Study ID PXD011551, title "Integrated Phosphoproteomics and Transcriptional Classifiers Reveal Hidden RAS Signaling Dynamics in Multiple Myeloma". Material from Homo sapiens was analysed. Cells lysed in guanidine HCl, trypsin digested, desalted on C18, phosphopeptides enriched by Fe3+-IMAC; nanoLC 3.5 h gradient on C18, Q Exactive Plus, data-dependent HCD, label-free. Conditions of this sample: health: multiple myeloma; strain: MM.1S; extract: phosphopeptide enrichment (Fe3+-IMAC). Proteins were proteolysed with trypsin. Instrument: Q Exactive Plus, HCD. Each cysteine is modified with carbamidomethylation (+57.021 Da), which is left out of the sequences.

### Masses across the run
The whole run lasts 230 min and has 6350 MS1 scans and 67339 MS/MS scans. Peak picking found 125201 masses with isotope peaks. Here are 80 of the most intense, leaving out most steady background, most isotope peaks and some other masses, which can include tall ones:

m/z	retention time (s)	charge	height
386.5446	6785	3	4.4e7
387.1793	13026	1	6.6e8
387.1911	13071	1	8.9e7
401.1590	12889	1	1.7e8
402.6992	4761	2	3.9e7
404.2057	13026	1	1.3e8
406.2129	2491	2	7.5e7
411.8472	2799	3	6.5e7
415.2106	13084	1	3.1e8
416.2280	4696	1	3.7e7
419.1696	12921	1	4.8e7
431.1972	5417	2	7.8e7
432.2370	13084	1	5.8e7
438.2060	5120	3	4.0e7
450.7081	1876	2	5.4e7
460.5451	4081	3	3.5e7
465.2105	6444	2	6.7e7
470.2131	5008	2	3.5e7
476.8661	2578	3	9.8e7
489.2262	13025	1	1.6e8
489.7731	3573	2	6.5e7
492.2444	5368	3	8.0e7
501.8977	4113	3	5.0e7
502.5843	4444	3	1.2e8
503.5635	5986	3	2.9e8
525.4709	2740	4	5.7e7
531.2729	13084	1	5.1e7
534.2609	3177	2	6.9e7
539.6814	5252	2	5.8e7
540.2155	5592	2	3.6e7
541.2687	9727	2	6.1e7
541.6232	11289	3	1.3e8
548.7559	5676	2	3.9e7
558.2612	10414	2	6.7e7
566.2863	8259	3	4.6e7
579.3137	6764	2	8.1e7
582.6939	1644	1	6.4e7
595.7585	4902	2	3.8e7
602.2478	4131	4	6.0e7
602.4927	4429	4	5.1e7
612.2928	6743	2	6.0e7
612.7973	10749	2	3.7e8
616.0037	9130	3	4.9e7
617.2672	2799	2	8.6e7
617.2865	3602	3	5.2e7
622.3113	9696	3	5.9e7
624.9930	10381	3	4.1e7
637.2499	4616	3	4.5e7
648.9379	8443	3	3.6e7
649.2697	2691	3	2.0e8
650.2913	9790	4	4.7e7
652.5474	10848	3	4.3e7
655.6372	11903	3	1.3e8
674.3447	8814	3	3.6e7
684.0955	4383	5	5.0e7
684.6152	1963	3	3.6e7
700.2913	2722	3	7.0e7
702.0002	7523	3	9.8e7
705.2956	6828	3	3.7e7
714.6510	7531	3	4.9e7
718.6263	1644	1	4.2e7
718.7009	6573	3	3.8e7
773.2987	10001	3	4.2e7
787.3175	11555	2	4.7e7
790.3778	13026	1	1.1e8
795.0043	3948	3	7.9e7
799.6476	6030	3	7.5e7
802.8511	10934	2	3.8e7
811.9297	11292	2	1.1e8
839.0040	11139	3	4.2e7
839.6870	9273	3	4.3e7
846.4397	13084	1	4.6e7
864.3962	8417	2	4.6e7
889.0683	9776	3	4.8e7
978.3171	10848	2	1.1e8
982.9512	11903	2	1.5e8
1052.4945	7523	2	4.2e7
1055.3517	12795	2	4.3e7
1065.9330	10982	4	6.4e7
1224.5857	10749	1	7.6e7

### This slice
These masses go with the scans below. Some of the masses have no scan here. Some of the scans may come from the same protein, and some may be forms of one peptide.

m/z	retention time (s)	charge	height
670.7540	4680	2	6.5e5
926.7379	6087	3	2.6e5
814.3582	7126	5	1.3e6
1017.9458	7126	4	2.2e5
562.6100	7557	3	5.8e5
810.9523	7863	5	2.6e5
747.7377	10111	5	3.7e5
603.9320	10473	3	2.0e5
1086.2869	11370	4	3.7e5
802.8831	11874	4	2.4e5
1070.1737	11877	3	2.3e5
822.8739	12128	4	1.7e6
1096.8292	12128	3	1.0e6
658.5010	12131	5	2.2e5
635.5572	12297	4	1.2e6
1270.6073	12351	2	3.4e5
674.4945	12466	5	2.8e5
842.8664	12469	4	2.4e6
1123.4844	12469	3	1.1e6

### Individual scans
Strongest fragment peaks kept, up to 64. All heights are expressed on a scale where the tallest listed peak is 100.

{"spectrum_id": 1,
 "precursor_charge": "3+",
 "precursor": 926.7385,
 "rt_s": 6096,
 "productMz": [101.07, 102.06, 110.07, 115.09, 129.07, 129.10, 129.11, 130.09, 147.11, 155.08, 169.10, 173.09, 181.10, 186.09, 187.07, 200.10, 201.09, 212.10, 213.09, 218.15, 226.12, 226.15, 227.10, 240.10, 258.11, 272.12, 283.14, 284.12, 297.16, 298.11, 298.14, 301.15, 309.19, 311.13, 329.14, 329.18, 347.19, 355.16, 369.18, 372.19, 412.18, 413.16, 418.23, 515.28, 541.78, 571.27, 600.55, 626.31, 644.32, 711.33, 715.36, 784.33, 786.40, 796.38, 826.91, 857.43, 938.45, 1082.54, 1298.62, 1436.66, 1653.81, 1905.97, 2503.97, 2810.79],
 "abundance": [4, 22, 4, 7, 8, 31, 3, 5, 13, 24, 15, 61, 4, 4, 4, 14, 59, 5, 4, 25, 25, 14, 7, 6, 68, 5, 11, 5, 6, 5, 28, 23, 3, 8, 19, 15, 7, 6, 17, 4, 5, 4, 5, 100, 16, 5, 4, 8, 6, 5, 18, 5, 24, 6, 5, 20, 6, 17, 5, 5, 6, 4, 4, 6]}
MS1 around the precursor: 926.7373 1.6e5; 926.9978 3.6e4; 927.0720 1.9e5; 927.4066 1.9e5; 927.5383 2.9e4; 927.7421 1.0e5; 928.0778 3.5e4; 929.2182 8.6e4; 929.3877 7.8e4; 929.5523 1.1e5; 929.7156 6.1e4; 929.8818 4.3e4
Peaks accounted for: y1+ +K = 147.11 | y2+ +A = 218.15 | y3+ +E = 347.19 | y4+ +A = 418.23 | y5+ +P = 515.28 | y6+ +E = 644.32 | y7+ +A = 715.36 | y8+ +A = 786.40 | y9+ +A = 857.43 | y11+ +PQ = 1082.54 | y11++ = 541.78 | y13+ +SE = 1298.62 | y16++ +PKE = 826.91 | b2+ +AE = 201.09 | b3+ +G = 258.11 | b4+ +A = 329.14 | y1-H2O+ = 129.10 | y1-NH3+ = 130.09 | y3-H2O+ = 329.18 | y6-H2O+ = 626.31 | b3-H2O+ = 240.10 | b4-H2O+ = 311.13 | a2+ = 173.09 | a4+ = 301.15 | int GA = 129.07 | int PA = 169.10 | int EG = 187.07 | int QA = 200.10 | int PQ = 226.12 | int PK = 226.15 | int EP = 227.10 | int AAE = 272.12 | int PQA = 297.16 | int AEP = 298.14 | int EPQ = 355.16 | int AAEP = 369.18 | int PKESE = 571.27 | immonium Q = 101.07 | immonium E = 102.06
Call: AEGAATEEEGT[+79.9663]PKESEPQAAAEPAEAK
Estimated confidence: 75%
Not ruled out: AEGAAT[+79.9663]EEEGTPKESEPQAAAEPAEAK 25%

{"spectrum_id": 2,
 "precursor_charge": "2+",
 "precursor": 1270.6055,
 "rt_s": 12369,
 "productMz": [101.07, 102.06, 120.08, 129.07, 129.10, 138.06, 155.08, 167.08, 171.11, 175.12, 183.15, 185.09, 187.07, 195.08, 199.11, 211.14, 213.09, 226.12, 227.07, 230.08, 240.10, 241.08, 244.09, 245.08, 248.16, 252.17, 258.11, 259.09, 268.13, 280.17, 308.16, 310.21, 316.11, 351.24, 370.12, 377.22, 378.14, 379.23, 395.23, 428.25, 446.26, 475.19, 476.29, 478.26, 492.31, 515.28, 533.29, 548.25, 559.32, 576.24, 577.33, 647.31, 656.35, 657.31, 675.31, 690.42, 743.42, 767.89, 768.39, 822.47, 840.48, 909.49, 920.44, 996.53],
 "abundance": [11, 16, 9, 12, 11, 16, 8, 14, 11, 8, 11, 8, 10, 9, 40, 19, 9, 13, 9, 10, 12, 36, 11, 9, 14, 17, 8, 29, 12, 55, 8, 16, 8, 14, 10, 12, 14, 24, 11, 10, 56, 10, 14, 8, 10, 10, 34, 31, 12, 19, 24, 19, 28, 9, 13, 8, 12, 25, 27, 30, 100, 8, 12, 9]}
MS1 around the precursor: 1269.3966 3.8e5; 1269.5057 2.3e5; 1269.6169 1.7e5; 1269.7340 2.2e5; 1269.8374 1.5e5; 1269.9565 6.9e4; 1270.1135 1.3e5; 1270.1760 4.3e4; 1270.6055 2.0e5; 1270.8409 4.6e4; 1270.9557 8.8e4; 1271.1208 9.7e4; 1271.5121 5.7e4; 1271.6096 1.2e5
Peaks accounted for: y2+ +TK = 248.16 | y4+ +PT = 446.26 | y5+ +S = 533.29 | y7+ +PL = 743.42 | y8+ +P = 840.48 | b2+ +TP = 199.11 | b5+ +S[+79.9663]PL = 576.24 | b6+ +V = 675.31 | y1-H2O+ = 129.10 | y4-H2O+ = 428.25 | y5-H2O+ = 515.28 | y8-H2O+ = 822.47 | y10-H3PO4+ = 996.53 | b3-H3PO4+ = 268.13 | b5-H3PO4+ = 478.26 | b6-H3PO4+ = 577.33 | b7-H3PO4+ = 690.42 | a2+ = 171.11 | a5+ = 548.25 | a6+ = 647.31 | int PLV = 310.21 | int S[+79.9663]PL = 378.14 | int PPLS = 395.23 | int PS[+79.9663]PL = 475.19 | immonium Q = 101.07 | immonium E = 102.06
Call: TPS[+79.9663]PLVLEGTIEQSS[+79.9663]PPLSPTTK as its M+1 isotope
Estimated confidence: 80%
Not ruled out: TPS[+79.9663]PLVLEGTIEQS[+79.9663]SPPLSPTTK as its M+1 isotope 10%

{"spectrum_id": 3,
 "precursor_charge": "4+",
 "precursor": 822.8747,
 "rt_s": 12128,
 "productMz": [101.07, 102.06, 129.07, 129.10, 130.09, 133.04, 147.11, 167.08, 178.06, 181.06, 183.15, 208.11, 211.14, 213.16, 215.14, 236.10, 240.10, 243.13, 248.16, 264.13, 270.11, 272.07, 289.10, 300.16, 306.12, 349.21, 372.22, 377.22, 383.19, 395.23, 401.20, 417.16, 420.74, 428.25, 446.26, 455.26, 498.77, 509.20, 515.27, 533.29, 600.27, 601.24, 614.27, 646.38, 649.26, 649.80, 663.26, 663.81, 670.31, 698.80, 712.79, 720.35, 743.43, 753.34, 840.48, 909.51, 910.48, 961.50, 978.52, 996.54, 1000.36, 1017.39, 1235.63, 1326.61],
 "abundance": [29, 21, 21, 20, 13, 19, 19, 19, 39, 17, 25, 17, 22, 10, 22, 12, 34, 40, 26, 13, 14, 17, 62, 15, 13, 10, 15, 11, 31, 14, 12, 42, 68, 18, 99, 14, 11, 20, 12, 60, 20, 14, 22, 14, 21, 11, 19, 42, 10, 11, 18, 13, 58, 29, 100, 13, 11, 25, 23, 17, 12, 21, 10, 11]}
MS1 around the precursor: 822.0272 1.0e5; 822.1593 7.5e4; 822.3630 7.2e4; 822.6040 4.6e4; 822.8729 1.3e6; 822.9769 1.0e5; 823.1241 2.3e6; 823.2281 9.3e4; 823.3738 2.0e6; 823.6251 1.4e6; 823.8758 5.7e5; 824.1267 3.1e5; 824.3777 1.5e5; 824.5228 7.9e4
Peaks accounted for: y1+ +K = 147.11 | y2+ +T = 248.16 | y3+ +T = 349.21 | y4+ +P = 446.26 | y5+ +S = 533.29 | y6+ +L = 646.38 | y7+ +P = 743.43 | y7++ = 372.22 | y8+ +P = 840.48 | y8++ = 420.74 | b2+ +CQ = 289.10 | b3+ +Q = 417.16 | b5+ +PR = 670.31 | b10++ = 663.26 | b11++ +V = 712.79 | y1-H2O+ = 129.10 | y1-NH3+ = 130.09 | y4-H2O+ = 428.25 | y9-H3PO4++ = 455.26 | y10-H3PO4+ = 996.54 | y10-H3PO4++ = 498.77 | b2-NH3+ = 272.07 | b6-H3PO4+ = 753.34 | b8-H3PO4+ = 1017.39 | b8-H3PO4++ = 509.20 | b10-H3PO4++ = 614.27 | b11-H3PO4+ = 1326.61 | b11-H3PO4++ = 663.81 | b12-H3PO4++ = 720.35 | a1+ = 133.04 | int PL-CO = 183.15 | int PL = 211.14 | int LV = 213.16 | int TI = 215.14 | int LE = 243.13 | int LEG = 300.16 | int PPLS = 395.23 | int LEGT = 401.20 | immonium Q = 101.07 | immonium E = 102.06
Call: CQQPRT[+79.9663]PS[+79.9663]PLVLEGTIEQSS[+79.9663]PPLSPTTK
Estimated confidence: 95%
Not ruled out: none found

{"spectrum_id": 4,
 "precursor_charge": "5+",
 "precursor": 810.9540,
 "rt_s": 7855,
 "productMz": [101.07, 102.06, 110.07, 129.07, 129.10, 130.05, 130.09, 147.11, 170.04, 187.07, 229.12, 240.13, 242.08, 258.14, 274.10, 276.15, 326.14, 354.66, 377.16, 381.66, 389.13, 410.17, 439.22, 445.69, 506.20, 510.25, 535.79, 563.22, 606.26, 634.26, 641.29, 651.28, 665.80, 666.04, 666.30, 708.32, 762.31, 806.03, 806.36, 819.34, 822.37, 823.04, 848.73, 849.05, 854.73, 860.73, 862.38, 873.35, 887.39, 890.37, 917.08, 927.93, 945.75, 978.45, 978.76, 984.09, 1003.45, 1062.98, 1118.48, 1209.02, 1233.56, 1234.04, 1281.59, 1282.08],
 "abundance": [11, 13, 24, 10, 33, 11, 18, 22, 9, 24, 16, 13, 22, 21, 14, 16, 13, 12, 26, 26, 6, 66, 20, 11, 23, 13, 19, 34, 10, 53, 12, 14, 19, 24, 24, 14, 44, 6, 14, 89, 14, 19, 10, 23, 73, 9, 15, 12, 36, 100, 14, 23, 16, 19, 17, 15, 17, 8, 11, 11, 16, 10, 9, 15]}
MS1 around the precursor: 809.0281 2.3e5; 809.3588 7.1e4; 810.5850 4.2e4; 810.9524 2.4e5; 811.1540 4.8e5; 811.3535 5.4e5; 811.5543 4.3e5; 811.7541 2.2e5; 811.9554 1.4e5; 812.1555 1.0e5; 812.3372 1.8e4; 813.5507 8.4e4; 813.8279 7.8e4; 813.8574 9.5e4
Peaks accounted for: y1+ +K = 147.11 | y2+ +E = 276.15 | y3+ +Y = 439.22 | y4+ +A = 510.25 | y9++ = 535.79 | y16++ = 927.93 | y22+++ = 887.39 | b3+ +[-17.0265]-QQH = 377.16 | b4+ +E = 506.20 | b5+ +G = 563.22 | b6+ +A = 634.26 | b7+ +Q = 762.31 | b7++ = 381.66 | b8+ +G = 819.34 | b8++ = 410.17 | b9+ +A = 890.37 | b9++ = 445.69 | b10+ +L = 1003.45 | b11+ +D = 1118.48 | y1-H2O+ = 129.10 | y1-NH3+ = 130.09 | y2-H2O+ = 258.14 | y22-H3PO4++ = 1281.59 | b9-NH3+ = 873.35 | a6+ = 606.26 | a9+ = 862.38 | int GA = 129.07 | int EG = 187.07 | int LD = 229.12 | int SGE = 274.10 | int DSGE = 389.13 | immonium Q = 101.07 | immonium E = 102.06 | immonium H = 110.07 | y22-H3PO4++ isotope = 1282.08
Call: [-17.0265]-QQHEGAQGALDSGEPPQCRS[+79.9663]PEGEQEDRPGLHAYEK
Estimated confidence: 85%
Not ruled out: other 15%

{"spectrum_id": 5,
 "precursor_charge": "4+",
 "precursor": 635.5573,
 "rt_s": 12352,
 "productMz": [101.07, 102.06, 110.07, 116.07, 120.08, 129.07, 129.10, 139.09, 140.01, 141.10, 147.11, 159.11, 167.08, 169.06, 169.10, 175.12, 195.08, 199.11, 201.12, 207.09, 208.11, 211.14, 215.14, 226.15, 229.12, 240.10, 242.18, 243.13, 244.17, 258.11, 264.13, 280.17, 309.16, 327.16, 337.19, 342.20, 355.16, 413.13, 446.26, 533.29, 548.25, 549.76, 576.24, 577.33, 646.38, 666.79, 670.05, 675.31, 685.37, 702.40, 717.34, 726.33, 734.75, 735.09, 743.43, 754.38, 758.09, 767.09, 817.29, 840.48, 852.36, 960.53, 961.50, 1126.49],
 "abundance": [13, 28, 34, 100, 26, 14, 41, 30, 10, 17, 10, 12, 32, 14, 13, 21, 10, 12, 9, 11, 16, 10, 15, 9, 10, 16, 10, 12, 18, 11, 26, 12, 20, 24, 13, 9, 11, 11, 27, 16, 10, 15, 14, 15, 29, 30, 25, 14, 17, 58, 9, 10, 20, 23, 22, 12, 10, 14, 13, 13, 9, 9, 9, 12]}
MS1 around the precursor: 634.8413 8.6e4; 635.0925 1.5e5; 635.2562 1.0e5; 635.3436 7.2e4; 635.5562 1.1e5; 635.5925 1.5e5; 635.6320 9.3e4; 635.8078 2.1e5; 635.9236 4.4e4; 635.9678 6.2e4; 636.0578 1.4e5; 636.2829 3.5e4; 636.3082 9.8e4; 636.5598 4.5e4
Relative to scan 3, the neutral mass is about 749.27 Da lighter. Recurring here: that scan's y1+, y4+, y5+, y6+, y7+ and y8+.
Peaks accounted for: y1+ +K = 147.11 | y4+ +PTT = 446.26 | y5+ +S = 533.29 | y6+ +L = 646.38 | y7+ +P = 743.43 | y8+ +P = 840.48 | b2+ +TP = 199.11 | b5+ +S[+79.9663]PL = 576.24 | b6+ +V = 675.31 | y1-H2O+ = 129.10 | y2-NH3++ = 116.07 | b6-H3PO4+ = 577.33 | a5+ = 548.25 | int VLE = 342.20 | immonium Q = 101.07 | immonium E = 102.06
Call: TPS[+79.9663]PLVLEGTIEQSS[+79.9663]PPLSPTTK
Estimated confidence: 50%
Not ruled out: TPS[+79.9663]PLVLEGTIEQS[+79.9663]SPPLSPTTK 20%; TPS[+79.9663]PLVLEGT[+79.9663]IEQSSPPLSPTTK 15%

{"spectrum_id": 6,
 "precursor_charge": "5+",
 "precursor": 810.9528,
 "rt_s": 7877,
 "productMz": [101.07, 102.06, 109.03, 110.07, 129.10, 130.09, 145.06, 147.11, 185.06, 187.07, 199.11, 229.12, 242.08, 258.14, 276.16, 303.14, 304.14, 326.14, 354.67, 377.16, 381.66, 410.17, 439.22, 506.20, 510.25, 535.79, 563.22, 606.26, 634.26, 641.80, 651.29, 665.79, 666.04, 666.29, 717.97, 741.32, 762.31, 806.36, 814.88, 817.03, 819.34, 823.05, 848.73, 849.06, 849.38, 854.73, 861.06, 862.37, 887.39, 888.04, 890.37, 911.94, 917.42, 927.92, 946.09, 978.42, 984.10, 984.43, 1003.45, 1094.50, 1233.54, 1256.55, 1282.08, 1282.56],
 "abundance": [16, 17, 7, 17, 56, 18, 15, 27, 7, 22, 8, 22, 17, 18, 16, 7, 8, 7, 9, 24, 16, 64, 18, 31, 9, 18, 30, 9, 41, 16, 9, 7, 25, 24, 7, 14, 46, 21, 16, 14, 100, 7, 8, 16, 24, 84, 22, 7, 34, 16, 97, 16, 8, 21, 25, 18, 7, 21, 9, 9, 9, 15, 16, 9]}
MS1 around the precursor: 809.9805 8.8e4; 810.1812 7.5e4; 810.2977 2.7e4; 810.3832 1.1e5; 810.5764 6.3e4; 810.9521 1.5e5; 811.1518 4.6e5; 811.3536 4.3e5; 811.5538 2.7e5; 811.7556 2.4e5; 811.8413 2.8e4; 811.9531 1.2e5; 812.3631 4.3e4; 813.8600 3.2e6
The same precursor as scan 4 and at about the same time. Shared peaks include that scan's b9+, b10+, y1+, y2+, y3+, y4+, y9++ and y22+++.
Peaks accounted for: y1+ +K = 147.11 | y2+ +E = 276.16 | y3+ +Y = 439.22 | y4+ +A = 510.25 | y9++ = 535.79 | y14++ = 814.88 | y22+++ = 887.39 | y25+++ +SGE = 978.42 | b3+ +[-17.0265]-QQH = 377.16 | b4+ +E = 506.20 | b5+ +G = 563.22 | b6+ +A = 634.26 | b7+ +Q = 762.31 | b7++ = 381.66 | b8+ +G = 819.34 | b8++ = 410.17 | b9+ +A = 890.37 | b10+ +L = 1003.45 | y1-H2O+ = 129.10 | y1-NH3+ = 130.09 | y2-H2O+ = 258.14 | a6+ = 606.26 | int SG = 145.06 | int EG = 187.07 | int LD = 229.12 | immonium Q = 101.07 | immonium E = 102.06 | immonium H = 110.07
Call: [-17.0265]-QQHEGAQGALDSGEPPQCRS[+79.9663]PEGEQEDRPGLHAYEK
Estimated confidence: 80%
Not ruled out: [-17.0265]-QQHEGAQGALDS[+79.9663]GEPPQCRSPEGEQEDRPGLHAYEK 20%

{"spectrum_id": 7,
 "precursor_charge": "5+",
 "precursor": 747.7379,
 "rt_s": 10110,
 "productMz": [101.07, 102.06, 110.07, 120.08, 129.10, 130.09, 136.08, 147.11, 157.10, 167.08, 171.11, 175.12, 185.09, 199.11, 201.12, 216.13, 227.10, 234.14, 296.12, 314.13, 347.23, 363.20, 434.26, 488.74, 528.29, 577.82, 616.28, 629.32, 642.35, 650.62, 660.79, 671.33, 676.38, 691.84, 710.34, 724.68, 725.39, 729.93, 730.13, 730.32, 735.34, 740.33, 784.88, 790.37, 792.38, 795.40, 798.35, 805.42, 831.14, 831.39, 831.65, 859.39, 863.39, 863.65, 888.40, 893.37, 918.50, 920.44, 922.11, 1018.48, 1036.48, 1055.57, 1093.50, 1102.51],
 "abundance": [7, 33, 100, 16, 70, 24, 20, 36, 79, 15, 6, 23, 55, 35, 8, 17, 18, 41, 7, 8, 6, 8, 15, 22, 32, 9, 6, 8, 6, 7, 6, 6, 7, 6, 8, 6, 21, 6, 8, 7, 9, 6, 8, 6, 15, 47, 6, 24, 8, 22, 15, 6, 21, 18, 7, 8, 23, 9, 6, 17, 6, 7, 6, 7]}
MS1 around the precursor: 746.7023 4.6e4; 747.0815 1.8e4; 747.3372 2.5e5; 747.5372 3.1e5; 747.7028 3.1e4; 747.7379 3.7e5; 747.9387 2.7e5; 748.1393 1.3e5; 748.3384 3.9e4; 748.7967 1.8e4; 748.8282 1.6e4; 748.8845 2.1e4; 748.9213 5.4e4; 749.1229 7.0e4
Peaks accounted for: y1+ +K = 147.11 | y2+ +S = 234.14 | y3+ +L = 347.23 | y4+ +S = 434.26 | y6+ +EL = 676.38 | y7+ +E = 805.42 | y8+ +L = 918.50 | y9+ +H = 1055.57 | y9++ = 528.29 | y10++ +V = 577.82 | y11++ +E = 642.35 | y31^5 = 729.93 | b2+ +SP = 185.09 | b3+ +E = 314.13 | b23+++ = 893.37 | y1-H2O+ = 129.10 | y1-NH3+ = 130.09 | y2-H2O+ = 216.13 | y16-H3PO4++ = 920.44 | b2-H2O+ = 167.08 | b3-H2O+ = 296.12 | a2+ = 157.10 | int GL = 171.11 | int PE-CO = 199.11 | int LS = 201.12 | int PE = 227.10 | immonium Q = 101.07 | immonium E = 102.06 | immonium H = 110.07 | immonium Y = 136.08 | y31^5 isotope = 730.13
Call: SPEGEQEDRPGLHAYEKEDS[+79.9663]DEVHLEELSLSK as its M+2 isotope
Estimated confidence: 70%
Not ruled out: S[+79.9663]PEGEQEDRPGLHAYEKEDSDEVHLEELSLSK as its M+2 isotope 15%; SPEGEQEDRPGLHAY[+79.9663]EKEDSDEVHLEELSLSK as its M+2 isotope 5%

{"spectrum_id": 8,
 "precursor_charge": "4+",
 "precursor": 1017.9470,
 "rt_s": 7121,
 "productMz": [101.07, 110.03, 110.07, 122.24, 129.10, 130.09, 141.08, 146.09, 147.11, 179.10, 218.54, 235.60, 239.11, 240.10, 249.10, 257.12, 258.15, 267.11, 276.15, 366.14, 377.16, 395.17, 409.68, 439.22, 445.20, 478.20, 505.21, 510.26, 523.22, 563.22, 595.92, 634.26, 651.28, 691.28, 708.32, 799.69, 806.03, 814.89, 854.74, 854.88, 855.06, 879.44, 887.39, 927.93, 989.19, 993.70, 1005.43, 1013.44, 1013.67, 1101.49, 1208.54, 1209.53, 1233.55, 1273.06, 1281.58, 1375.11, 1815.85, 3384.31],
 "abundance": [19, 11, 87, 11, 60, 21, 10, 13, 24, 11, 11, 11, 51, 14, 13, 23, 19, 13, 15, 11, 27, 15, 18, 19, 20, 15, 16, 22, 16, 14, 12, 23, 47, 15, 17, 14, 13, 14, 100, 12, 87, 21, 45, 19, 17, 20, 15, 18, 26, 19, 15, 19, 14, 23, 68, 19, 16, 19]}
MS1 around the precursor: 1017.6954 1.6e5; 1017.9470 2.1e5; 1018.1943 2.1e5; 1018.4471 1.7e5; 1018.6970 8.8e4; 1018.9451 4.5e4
Peaks accounted for: y1+ +K = 147.11 | y2+ +E = 276.15 | y3+ +Y = 439.22 | y4+ +A = 510.26 | y14++ = 814.89 | y16++ +PE = 927.93 | y22+++ = 887.39 | b2+ +QQ = 257.12 | b4+ +HE = 523.22 | b6+ +GA = 651.28 | y1-H2O+ = 129.10 | y1-NH3+ = 130.09 | y2-H2O+ = 258.15 | y21-H2O++ = 1273.06 | y22-H3PO4++ = 1281.58 | b2-H2O+ = 239.11 | b2-NH3+ = 240.10 | b3-NH3+ = 377.16 | b5-NH3+ = 563.22 | b6-NH3+ = 634.26 | b8-H2O++ = 409.68 | b9-H2O++ = 445.20 | a1+ = 101.07 | p-NH3++++ = 1013.44 | int HE-H2O = 249.10 | int HE = 267.11 | int QHE = 395.17 | immonium H = 110.07
Call: QQHEGAQGALDSGEPPQCRS[+79.9663]PEGEQEDRPGLHAYEK as its M+1 isotope
Estimated confidence: 85%
Not ruled out: other 15%

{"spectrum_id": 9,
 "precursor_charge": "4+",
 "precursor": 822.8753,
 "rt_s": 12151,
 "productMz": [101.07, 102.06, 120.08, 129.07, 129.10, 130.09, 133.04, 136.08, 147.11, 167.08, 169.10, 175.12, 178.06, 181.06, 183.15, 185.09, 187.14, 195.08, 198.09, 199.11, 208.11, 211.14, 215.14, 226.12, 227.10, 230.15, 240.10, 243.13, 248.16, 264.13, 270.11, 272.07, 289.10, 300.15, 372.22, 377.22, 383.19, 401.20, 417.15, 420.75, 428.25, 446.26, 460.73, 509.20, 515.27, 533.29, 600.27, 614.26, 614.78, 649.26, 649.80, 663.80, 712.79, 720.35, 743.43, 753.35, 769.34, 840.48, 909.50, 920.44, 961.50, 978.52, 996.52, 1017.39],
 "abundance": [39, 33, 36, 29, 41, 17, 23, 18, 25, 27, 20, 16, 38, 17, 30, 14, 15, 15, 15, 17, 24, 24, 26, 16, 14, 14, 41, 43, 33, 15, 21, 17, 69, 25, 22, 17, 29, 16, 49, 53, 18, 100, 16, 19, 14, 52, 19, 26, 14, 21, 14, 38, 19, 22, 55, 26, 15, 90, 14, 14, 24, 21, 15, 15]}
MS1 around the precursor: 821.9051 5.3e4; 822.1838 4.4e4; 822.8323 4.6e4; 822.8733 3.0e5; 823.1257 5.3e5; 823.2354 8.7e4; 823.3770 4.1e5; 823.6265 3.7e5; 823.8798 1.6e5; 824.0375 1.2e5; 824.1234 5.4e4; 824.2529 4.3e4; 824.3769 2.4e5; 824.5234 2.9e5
The same precursor as scan 3 and at about the same time. The peaks in common include that scan's y1+, y2+, y4+, y5+, y7+, y7++, y8+ and y8++.
Peaks accounted for: y1+ +K = 147.11 | y2+ +T = 248.16 | y4+ +PT = 446.26 | y5+ +S = 533.29 | y7+ +PL = 743.43 | y7++ = 372.22 | y8+ +P = 840.48 | y8++ = 420.75 | b2+ +CQ = 289.10 | b3+ +Q = 417.15 | b11++ = 712.79 | b12++ +L = 769.34 | y1-H2O+ = 129.10 | y1-NH3+ = 130.09 | y2-H2O+ = 230.15 | y4-H2O+ = 428.25 | y9-H3PO4+ = 909.50 | b2-NH3+ = 272.07 | b6-H3PO4+ = 753.35 | b8-H3PO4+ = 1017.39 | b10-H3PO4++ = 614.26 | b11-H3PO4++ = 663.80 | b12-H3PO4++ = 720.35 | b16-H3PO4++ = 920.44 | a1+ = 133.04 | int SP-H2O = 167.08 | int PL-CO = 183.15 | int SP = 185.09 | int TI-CO = 187.14 | int PT = 199.11 | int PL = 211.14 | int TI = 215.14 | int QP = 226.12 | int LE = 243.13 | int LEG = 300.15 | int LEGT = 401.20 | immonium Q = 101.07 | immonium E = 102.06
Call: CQQPRT[+79.9663]PS[+79.9663]PLVLEGTIEQSS[+79.9663]PPLSPTTK
Estimated confidence: 90%
Not ruled out: CQQPRT[+79.9663]PS[+79.9663]PLVLEGTIEQS[+79.9663]SPPLSPTTK 10%

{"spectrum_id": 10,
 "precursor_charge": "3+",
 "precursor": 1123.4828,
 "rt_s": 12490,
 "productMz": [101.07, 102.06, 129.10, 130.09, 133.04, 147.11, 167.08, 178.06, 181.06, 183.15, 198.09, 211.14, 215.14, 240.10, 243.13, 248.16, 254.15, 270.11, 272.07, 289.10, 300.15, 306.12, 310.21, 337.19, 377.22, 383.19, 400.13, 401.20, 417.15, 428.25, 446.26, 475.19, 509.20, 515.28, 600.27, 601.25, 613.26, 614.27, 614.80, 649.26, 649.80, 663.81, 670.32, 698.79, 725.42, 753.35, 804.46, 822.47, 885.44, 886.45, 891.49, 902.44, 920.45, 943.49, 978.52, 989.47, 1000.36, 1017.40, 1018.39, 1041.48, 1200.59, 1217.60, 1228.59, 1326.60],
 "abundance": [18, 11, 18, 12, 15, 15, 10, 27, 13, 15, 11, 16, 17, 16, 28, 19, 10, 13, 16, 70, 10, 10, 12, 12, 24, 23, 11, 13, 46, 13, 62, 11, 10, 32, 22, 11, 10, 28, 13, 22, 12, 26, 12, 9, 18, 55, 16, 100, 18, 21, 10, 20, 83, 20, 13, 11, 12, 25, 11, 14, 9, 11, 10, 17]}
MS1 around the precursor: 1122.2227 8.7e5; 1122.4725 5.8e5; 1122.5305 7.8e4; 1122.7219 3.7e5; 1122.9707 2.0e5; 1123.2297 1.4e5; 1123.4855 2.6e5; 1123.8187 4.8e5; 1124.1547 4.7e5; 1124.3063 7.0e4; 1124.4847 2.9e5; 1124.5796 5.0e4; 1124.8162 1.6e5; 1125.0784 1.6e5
Against scan 9, this peptide measures about 79.95 Da heavier. Recurring here: that scan's b2+, b3+, y1+, y2+ and y4+. Moved by the same mass: that scan's y5+ to 613.26, y8+ to 920.45.
Peaks accounted for: y1+ +K = 147.11 | y2+ +T = 248.16 | y4+ +PT = 446.26 | y5+ +S[+79.9663] = 613.26 | y8+ +PPL = 920.45 | b2+ +CQ = 289.10 | b3+ +Q = 417.15 | y1-H2O+ = 129.10 | y1-NH3+ = 130.09 | y4-H2O+ = 428.25 | y5-H3PO4+ = 515.28 | y7-H3PO4+ = 725.42 | y8-H3PO4+ = 822.47 | y8-H2O+ = 902.44 | y9-H3PO4+ = 989.47 | b2-NH3+ = 272.07 | b3-NH3+ = 400.13 | b6-H3PO4+ = 753.35 | b8-H3PO4+ = 1017.40 | b8-H3PO4++ = 509.20 | b10-H3PO4++ = 614.27 | b11-H3PO4+ = 1326.60 | b11-H3PO4++ = 663.81 | a1+ = 133.04 | int PL-CO = 183.15 | int PL = 211.14 | int TI = 215.14 | int LE = 243.13 | int LEG = 300.15 | int PLV = 310.21 | int LEGT = 401.20 | int PS[+79.9663]PL = 475.19 | immonium Q = 101.07 | immonium E = 102.06
Call: CQQPRT[+79.9663]PS[+79.9663]PLVLEGTIEQSS[+79.9663]PPLS[+79.9663]PTTK
Estimated confidence: 90%
Not ruled out: CQQPRT[+79.9663]PS[+79.9663]PLVLEGTIEQS[+79.9663]SPPLS[+79.9663]PTTK 5%

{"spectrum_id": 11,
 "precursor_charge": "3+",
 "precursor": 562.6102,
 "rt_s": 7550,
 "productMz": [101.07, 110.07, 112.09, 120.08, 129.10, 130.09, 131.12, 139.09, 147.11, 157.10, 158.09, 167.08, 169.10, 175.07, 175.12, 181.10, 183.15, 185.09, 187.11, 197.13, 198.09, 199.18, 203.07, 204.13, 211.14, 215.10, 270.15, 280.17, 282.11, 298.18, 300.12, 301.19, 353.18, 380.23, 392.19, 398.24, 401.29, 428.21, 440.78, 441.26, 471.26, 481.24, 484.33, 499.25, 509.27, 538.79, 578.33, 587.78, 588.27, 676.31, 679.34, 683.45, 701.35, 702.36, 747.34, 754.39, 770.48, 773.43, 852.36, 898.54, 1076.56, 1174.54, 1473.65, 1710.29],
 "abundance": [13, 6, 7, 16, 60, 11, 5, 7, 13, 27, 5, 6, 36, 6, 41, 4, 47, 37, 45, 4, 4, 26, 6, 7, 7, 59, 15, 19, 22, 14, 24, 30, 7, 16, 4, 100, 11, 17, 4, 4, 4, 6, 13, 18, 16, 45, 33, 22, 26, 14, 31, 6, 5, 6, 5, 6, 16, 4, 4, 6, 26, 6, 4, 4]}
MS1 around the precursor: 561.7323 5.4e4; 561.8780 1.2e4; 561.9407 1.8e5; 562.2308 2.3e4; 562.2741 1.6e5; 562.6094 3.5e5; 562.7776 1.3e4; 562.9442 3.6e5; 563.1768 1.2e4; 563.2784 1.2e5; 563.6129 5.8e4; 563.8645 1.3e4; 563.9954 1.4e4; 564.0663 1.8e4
Peaks accounted for: y1+ +K = 147.11 | y2+ +G = 204.13 | y3+ +P = 301.19 | y4+ +P = 398.24 | y6+ +PT[+79.9663] = 676.31 | y7+ +A = 747.34 | y11++ = 587.78 | b2+ +VD = 215.10 | y1-H2O+ = 129.10 | y1-NH3+ = 130.09 | y4-H2O+ = 380.23 | y6-H3PO4+ = 578.33 | y11-H3PO4+ = 1076.56 | y11-H3PO4++ = 538.79 | a2+ = 187.11 | int SPL-H2O = 280.17 | int DSP-H2O = 282.11 | int SPL = 298.18 | int DSP = 300.12 | int PSDK = 428.21 | int PSDKA = 499.25
Call: VDSPLPSDKAPT[+79.9663]PPGK
Estimated confidence: 99%
Not ruled out: none found

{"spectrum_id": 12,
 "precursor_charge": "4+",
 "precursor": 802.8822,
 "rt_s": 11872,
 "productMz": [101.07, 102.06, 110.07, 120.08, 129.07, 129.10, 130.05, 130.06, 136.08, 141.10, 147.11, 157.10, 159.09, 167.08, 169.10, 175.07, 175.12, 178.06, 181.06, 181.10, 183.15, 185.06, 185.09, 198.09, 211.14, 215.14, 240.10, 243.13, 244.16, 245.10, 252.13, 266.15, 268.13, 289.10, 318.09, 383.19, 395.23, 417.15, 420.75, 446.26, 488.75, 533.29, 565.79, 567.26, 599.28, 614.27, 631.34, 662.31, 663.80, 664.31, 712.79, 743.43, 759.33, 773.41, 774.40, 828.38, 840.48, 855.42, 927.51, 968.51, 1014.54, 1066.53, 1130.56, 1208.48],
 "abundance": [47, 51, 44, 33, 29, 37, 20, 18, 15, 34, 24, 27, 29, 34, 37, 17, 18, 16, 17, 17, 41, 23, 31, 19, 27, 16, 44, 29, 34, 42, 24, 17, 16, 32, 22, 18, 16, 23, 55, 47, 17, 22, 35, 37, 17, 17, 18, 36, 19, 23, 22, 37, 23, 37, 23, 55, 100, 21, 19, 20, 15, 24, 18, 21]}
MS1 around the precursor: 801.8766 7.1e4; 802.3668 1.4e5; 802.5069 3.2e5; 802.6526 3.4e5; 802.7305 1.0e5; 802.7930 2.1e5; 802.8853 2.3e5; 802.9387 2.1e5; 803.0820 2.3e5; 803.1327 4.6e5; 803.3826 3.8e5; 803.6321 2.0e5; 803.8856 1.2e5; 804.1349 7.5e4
Compared with scan 3, the neutral mass is about 79.97 Da lighter. The peaks in common include that scan's b3+, b11++, y1+, y4+, y5+, y7+, y8+ and y8++.
Peaks accounted for: y1+ +K = 147.11 | y4+ +PTT = 446.26 | y5+ +S = 533.29 | y7+ +PL = 743.43 | y8+ +P = 840.48 | y8++ = 420.75 | y9+ +S = 927.51 | y10+ +S = 1014.54 | b2+ +CQ = 289.10 | b3+ +Q = 417.15 | b11++ = 712.79 | y1-H2O+ = 129.10 | b10-H3PO4++ = 614.27 | b11-H3PO4++ = 663.80 | int SPPL = 395.23 | immonium Q = 101.07 | immonium E = 102.06 | b11-H3PO4++ isotope = 664.31
Call: CQQPRT[+79.9663]PS[+79.9663]PLVLEGTIEQSSPPLSPTTK
Estimated confidence: 90%
Not ruled out: none found

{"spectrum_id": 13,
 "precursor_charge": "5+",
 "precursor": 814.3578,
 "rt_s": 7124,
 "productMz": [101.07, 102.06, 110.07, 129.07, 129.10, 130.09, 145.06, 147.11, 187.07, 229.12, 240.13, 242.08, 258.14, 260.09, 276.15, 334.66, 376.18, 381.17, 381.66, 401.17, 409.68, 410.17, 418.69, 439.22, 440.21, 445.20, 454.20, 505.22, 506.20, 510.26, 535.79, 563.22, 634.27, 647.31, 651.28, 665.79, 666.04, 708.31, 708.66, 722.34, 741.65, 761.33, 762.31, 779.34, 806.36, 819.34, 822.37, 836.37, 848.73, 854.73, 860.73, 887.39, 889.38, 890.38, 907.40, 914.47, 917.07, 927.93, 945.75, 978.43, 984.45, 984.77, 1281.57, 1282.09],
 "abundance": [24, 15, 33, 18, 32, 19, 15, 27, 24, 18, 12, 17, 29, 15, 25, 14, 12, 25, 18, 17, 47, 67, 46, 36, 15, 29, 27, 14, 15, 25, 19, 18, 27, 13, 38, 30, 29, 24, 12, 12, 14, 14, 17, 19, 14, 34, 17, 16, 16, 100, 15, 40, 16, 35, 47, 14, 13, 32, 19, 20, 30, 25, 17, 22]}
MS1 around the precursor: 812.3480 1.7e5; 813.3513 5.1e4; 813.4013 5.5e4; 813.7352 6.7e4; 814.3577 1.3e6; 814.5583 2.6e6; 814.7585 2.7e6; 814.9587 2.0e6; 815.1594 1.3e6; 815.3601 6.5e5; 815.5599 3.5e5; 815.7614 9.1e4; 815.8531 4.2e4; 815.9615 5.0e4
Against scan 4, this peptide measures about 17.02 Da heavier. The peaks in common include that scan's y1+, y2+, y3+, y4+, y9++, y16++ and y22+++. Moved by the same mass, divided by the ion's charge: that scan's b6+ to 651.28, b7+ to 779.34, b8+ to 836.37, b8++ to 418.69, b9+ to 907.40.
Peaks accounted for: y1+ +K = 147.11 | y2+ +E = 276.15 | y3+ +Y = 439.22 | y4+ +A = 510.26 | y5+ +H = 647.31 | y8+ +PGL = 914.47 | y9++ +R = 535.79 | y16++ = 927.93 | y22+++ = 887.39 | y25+++ +SGE = 978.43 | b6+ = 651.28 | b7+ +Q = 779.34 | b8+ +G = 836.37 | b8++ = 418.69 | b9+ +A = 907.40 | b9++ = 454.20 | y1-H2O+ = 129.10 | y1-NH3+ = 130.09 | y2-H2O+ = 258.14 | y14-NH3++ = 806.36 | y22-H3PO4++ = 1281.57 | b3-H2O+ = 376.18 | b4-H2O+ = 505.22 | b4-NH3+ = 506.20 | b5-NH3+ = 563.22 | b7-H2O+ = 761.33 | b7-NH3+ = 762.31 | b7-H2O++ = 381.17 | b7-NH3++ = 381.66 | b8-NH3+ = 819.34 | b8-H2O++ = 409.68 | b8-NH3++ = 410.17 | b9-H2O+ = 889.38 | b9-NH3+ = 890.38 | b9-H2O++ = 445.20 | a1+ = 101.07 | int GA = 129.07 | int SG = 145.06 | int EG = 187.07 | int LD = 229.12 | int DSG-H2O = 242.08 | int DSG = 260.09 | immonium E = 102.06 | immonium H = 110.07
Call: QQHEGAQGALDSGEPPQCRS[+79.9663]PEGEQEDRPGLHAYEK
Estimated confidence: 80%
Not ruled out: QQHEGAQGALDS[+79.9663]GEPPQCRSPEGEQEDRPGLHAYEK 10%

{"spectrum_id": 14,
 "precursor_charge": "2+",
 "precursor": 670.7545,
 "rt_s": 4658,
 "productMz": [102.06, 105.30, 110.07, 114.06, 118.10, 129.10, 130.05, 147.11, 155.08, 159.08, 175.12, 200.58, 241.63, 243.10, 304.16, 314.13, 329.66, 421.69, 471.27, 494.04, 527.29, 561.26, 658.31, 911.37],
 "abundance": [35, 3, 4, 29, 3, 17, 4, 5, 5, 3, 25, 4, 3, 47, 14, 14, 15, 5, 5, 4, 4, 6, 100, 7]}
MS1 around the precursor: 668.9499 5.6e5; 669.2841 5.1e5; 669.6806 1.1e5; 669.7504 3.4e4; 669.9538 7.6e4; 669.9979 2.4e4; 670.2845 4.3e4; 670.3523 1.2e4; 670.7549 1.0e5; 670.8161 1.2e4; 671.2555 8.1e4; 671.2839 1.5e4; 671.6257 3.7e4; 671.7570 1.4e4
Peaks accounted for: y1+ +R = 175.12 | y2+ +E = 304.16 | y5+ +GAE = 561.26 | y6+ +P = 658.31 | y6++ = 329.66 | b1+ +[+42.0106]-A = 114.06 | b2+ +E = 243.10 | b3+ +A = 314.13 | y8-H3PO4++ = 421.69 | int PG = 155.08 | int AS = 159.08 | immonium E = 102.06
Call: [+42.0106]-AEASS[+79.9663]DPGAEER
Estimated confidence: 85%
Not ruled out: [+42.0106]-AEAS[+79.9663]SDPGAEER 10%

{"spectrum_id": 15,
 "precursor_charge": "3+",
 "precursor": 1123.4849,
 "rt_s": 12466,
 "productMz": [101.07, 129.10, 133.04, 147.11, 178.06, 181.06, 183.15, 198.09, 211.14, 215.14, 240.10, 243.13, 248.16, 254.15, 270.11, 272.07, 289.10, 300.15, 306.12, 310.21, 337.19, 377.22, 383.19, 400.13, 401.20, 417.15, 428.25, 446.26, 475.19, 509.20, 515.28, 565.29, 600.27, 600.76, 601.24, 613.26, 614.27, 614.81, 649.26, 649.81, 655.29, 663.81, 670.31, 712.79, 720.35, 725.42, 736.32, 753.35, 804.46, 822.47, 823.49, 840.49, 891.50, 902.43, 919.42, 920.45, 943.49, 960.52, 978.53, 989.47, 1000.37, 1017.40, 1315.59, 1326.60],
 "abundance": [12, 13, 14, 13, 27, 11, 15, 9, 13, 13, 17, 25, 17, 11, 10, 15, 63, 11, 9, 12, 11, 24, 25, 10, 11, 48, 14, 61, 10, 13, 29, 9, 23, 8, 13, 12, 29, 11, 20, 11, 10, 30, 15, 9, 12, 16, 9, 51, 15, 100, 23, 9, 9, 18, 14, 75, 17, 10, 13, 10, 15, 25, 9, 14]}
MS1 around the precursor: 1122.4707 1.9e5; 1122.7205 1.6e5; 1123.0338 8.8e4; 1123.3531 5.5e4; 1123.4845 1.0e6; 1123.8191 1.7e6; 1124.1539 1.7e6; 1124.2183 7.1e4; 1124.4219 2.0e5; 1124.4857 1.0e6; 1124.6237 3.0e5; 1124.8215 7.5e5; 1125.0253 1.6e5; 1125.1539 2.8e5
The same precursor as scan 10 and at about the same time. Shared peaks include that scan's b2+, b3+, y1+, y2+, y4+, y5+ and y8+.
Peaks accounted for: y1+ +K = 147.11 | y2+ +T = 248.16 | y4+ +PT = 446.26 | y5+ +S[+79.9663] = 613.26 | y8+ +PPL = 920.45 | b2+ +CQ = 289.10 | b3+ +Q = 417.15 | b5+ +PR = 670.31 | b11++ = 712.79 | y1-H2O+ = 129.10 | y4-H2O+ = 428.25 | y5-H3PO4+ = 515.28 | y7-H3PO4+ = 725.42 | y8-H3PO4+ = 822.47 | y8-H2O+ = 902.43 | y9-H3PO4+ = 989.47 | b2-NH3+ = 272.07 | b3-NH3+ = 400.13 | b6-H3PO4+ = 753.35 | b8-H3PO4+ = 1017.40 | b8-H3PO4++ = 509.20 | b10-H3PO4++ = 614.27 | b11-H3PO4+ = 1326.60 | b11-H3PO4++ = 663.81 | b12-H3PO4++ = 720.35 | a1+ = 133.04 | int PL-CO = 183.15 | int PL = 211.14 | int TI = 215.14 | int LE = 243.13 | int LEG = 300.15 | int PLV = 310.21 | int LEGT = 401.20 | int PS[+79.9663]PL = 475.19 | immonium Q = 101.07
Call: CQQPRT[+79.9663]PS[+79.9663]PLVLEGTIEQSS[+79.9663]PPLS[+79.9663]PTTK
Estimated confidence: 90%
Not ruled out: CQQPRT[+79.9663]PS[+79.9663]PLVLEGTIEQS[+79.9663]SPPLS[+79.9663]PTTK 5%

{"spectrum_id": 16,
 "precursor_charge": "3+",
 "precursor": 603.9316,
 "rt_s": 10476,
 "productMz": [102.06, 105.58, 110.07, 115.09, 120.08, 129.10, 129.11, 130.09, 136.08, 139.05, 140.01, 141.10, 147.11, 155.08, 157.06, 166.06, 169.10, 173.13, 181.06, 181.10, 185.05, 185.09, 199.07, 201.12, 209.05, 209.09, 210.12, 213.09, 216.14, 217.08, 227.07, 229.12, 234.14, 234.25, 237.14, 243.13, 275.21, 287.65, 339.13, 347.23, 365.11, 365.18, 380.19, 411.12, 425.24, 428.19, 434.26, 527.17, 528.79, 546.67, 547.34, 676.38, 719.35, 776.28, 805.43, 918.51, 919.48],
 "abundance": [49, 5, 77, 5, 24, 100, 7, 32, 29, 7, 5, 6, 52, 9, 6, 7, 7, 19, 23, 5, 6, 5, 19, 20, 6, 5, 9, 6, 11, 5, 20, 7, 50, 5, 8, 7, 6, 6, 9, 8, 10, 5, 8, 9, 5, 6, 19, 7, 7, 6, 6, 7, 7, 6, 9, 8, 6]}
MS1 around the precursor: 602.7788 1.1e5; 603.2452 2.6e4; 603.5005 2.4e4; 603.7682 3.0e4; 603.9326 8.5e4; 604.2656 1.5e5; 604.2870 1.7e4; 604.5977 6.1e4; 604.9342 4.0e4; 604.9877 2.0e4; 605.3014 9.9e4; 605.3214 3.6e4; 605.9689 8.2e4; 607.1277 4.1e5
Peaks accounted for: y1+ +K = 147.11 | y2+ +S = 234.14 | y3+ +L = 347.23 | y4+ +S = 434.26 | y5+ +L = 547.34 | y6+ +E = 676.38 | y7+ +E = 805.43 | y8+ +L = 918.51 | y1-H2O+ = 129.10 | y1-NH3+ = 130.09 | y2-H2O+ = 216.14 | b2-H2O+ = 227.07 | a1+ = 102.06 | a2+ = 217.08 | int LS-CO = 173.13 | int LS = 201.12 | int EV = 229.12 | int VH = 237.14 | int LE = 243.13 | int HLE = 380.19 | immonium H = 110.07
Call: EDS[+79.9663]DEVHLEELSLSK
Estimated confidence: 99%
Not ruled out: none found

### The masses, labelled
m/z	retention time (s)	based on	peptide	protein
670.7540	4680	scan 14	[+42.0106]-AEASS[+79.9663]DPGAEER (site uncertain)	LSP1
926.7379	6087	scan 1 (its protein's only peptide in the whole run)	AEGAATEEEGT[+79.9663]PKESEPQAAAEPAEAK (site uncertain)	BASP1 (rests on one peptide)
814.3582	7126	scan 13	QQHEGAQGALDSGEPPQCRS[+79.9663]PEGEQEDRPGLHAYEK (site uncertain)	LSP1
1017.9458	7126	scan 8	QQHEGAQGALDSGEPPQCRS[+79.9663]PEGEQEDRPGLHAYEK as its M+1 isotope	LSP1
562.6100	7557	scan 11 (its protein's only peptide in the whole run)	VDSPLPSDKAPT[+79.9663]PPGK	TMEM115 (rests on one peptide)
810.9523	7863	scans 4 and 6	[-17.0265]-QQHEGAQGALDSGEPPQCRS[+79.9663]PEGEQEDRPGLHAYEK	LSP1
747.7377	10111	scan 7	SPEGEQEDRPGLHAYEKEDS[+79.9663]DEVHLEELSLSK as its M+2 isotope (site uncertain)	LSP1
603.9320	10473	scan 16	EDS[+79.9663]DEVHLEELSLSK	LSP1
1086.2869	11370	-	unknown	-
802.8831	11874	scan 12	CQQPRT[+79.9663]PS[+79.9663]PLVLEGTIEQSSPPLSPTTK	LSP1
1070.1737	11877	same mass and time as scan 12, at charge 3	CQQPRT[+79.9663]PS[+79.9663]PLVLEGTIEQSSPPLSPTTK	LSP1
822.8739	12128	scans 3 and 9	CQQPRT[+79.9663]PS[+79.9663]PLVLEGTIEQSS[+79.9663]PPLSPTTK	LSP1
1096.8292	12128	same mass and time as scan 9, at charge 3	CQQPRT[+79.9663]PS[+79.9663]PLVLEGTIEQSS[+79.9663]PPLSPTTK (site uncertain)	LSP1
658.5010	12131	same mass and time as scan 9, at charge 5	CQQPRT[+79.9663]PS[+79.9663]PLVLEGTIEQSS[+79.9663]PPLSPTTK (site uncertain)	LSP1
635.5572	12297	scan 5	TPS[+79.9663]PLVLEGTIEQSS[+79.9663]PPLSPTTK (site uncertain)	LSP1
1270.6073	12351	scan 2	TPS[+79.9663]PLVLEGTIEQSS[+79.9663]PPLSPTTK as its M+1 isotope (site uncertain)	LSP1
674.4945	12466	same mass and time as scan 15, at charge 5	CQQPRT[+79.9663]PS[+79.9663]PLVLEGTIEQSS[+79.9663]PPLS[+79.9663]PTTK (site uncertain)	LSP1
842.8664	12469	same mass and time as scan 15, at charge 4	CQQPRT[+79.9663]PS[+79.9663]PLVLEGTIEQSS[+79.9663]PPLS[+79.9663]PTTK (site uncertain)	LSP1
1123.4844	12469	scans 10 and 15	CQQPRT[+79.9663]PS[+79.9663]PLVLEGTIEQSS[+79.9663]PPLS[+79.9663]PTTK (site uncertain)	LSP1

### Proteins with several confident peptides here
- Scans 2, 3, 4, 5, 6, 7, 8, 9, 10, 12, 13, 14, 15 and 16: 6 peptides of Lymphocyte-specific protein 1 (LSP1, P33241). These scans cover residues 2-13, 92-142 and 170-197 of its 339 residues.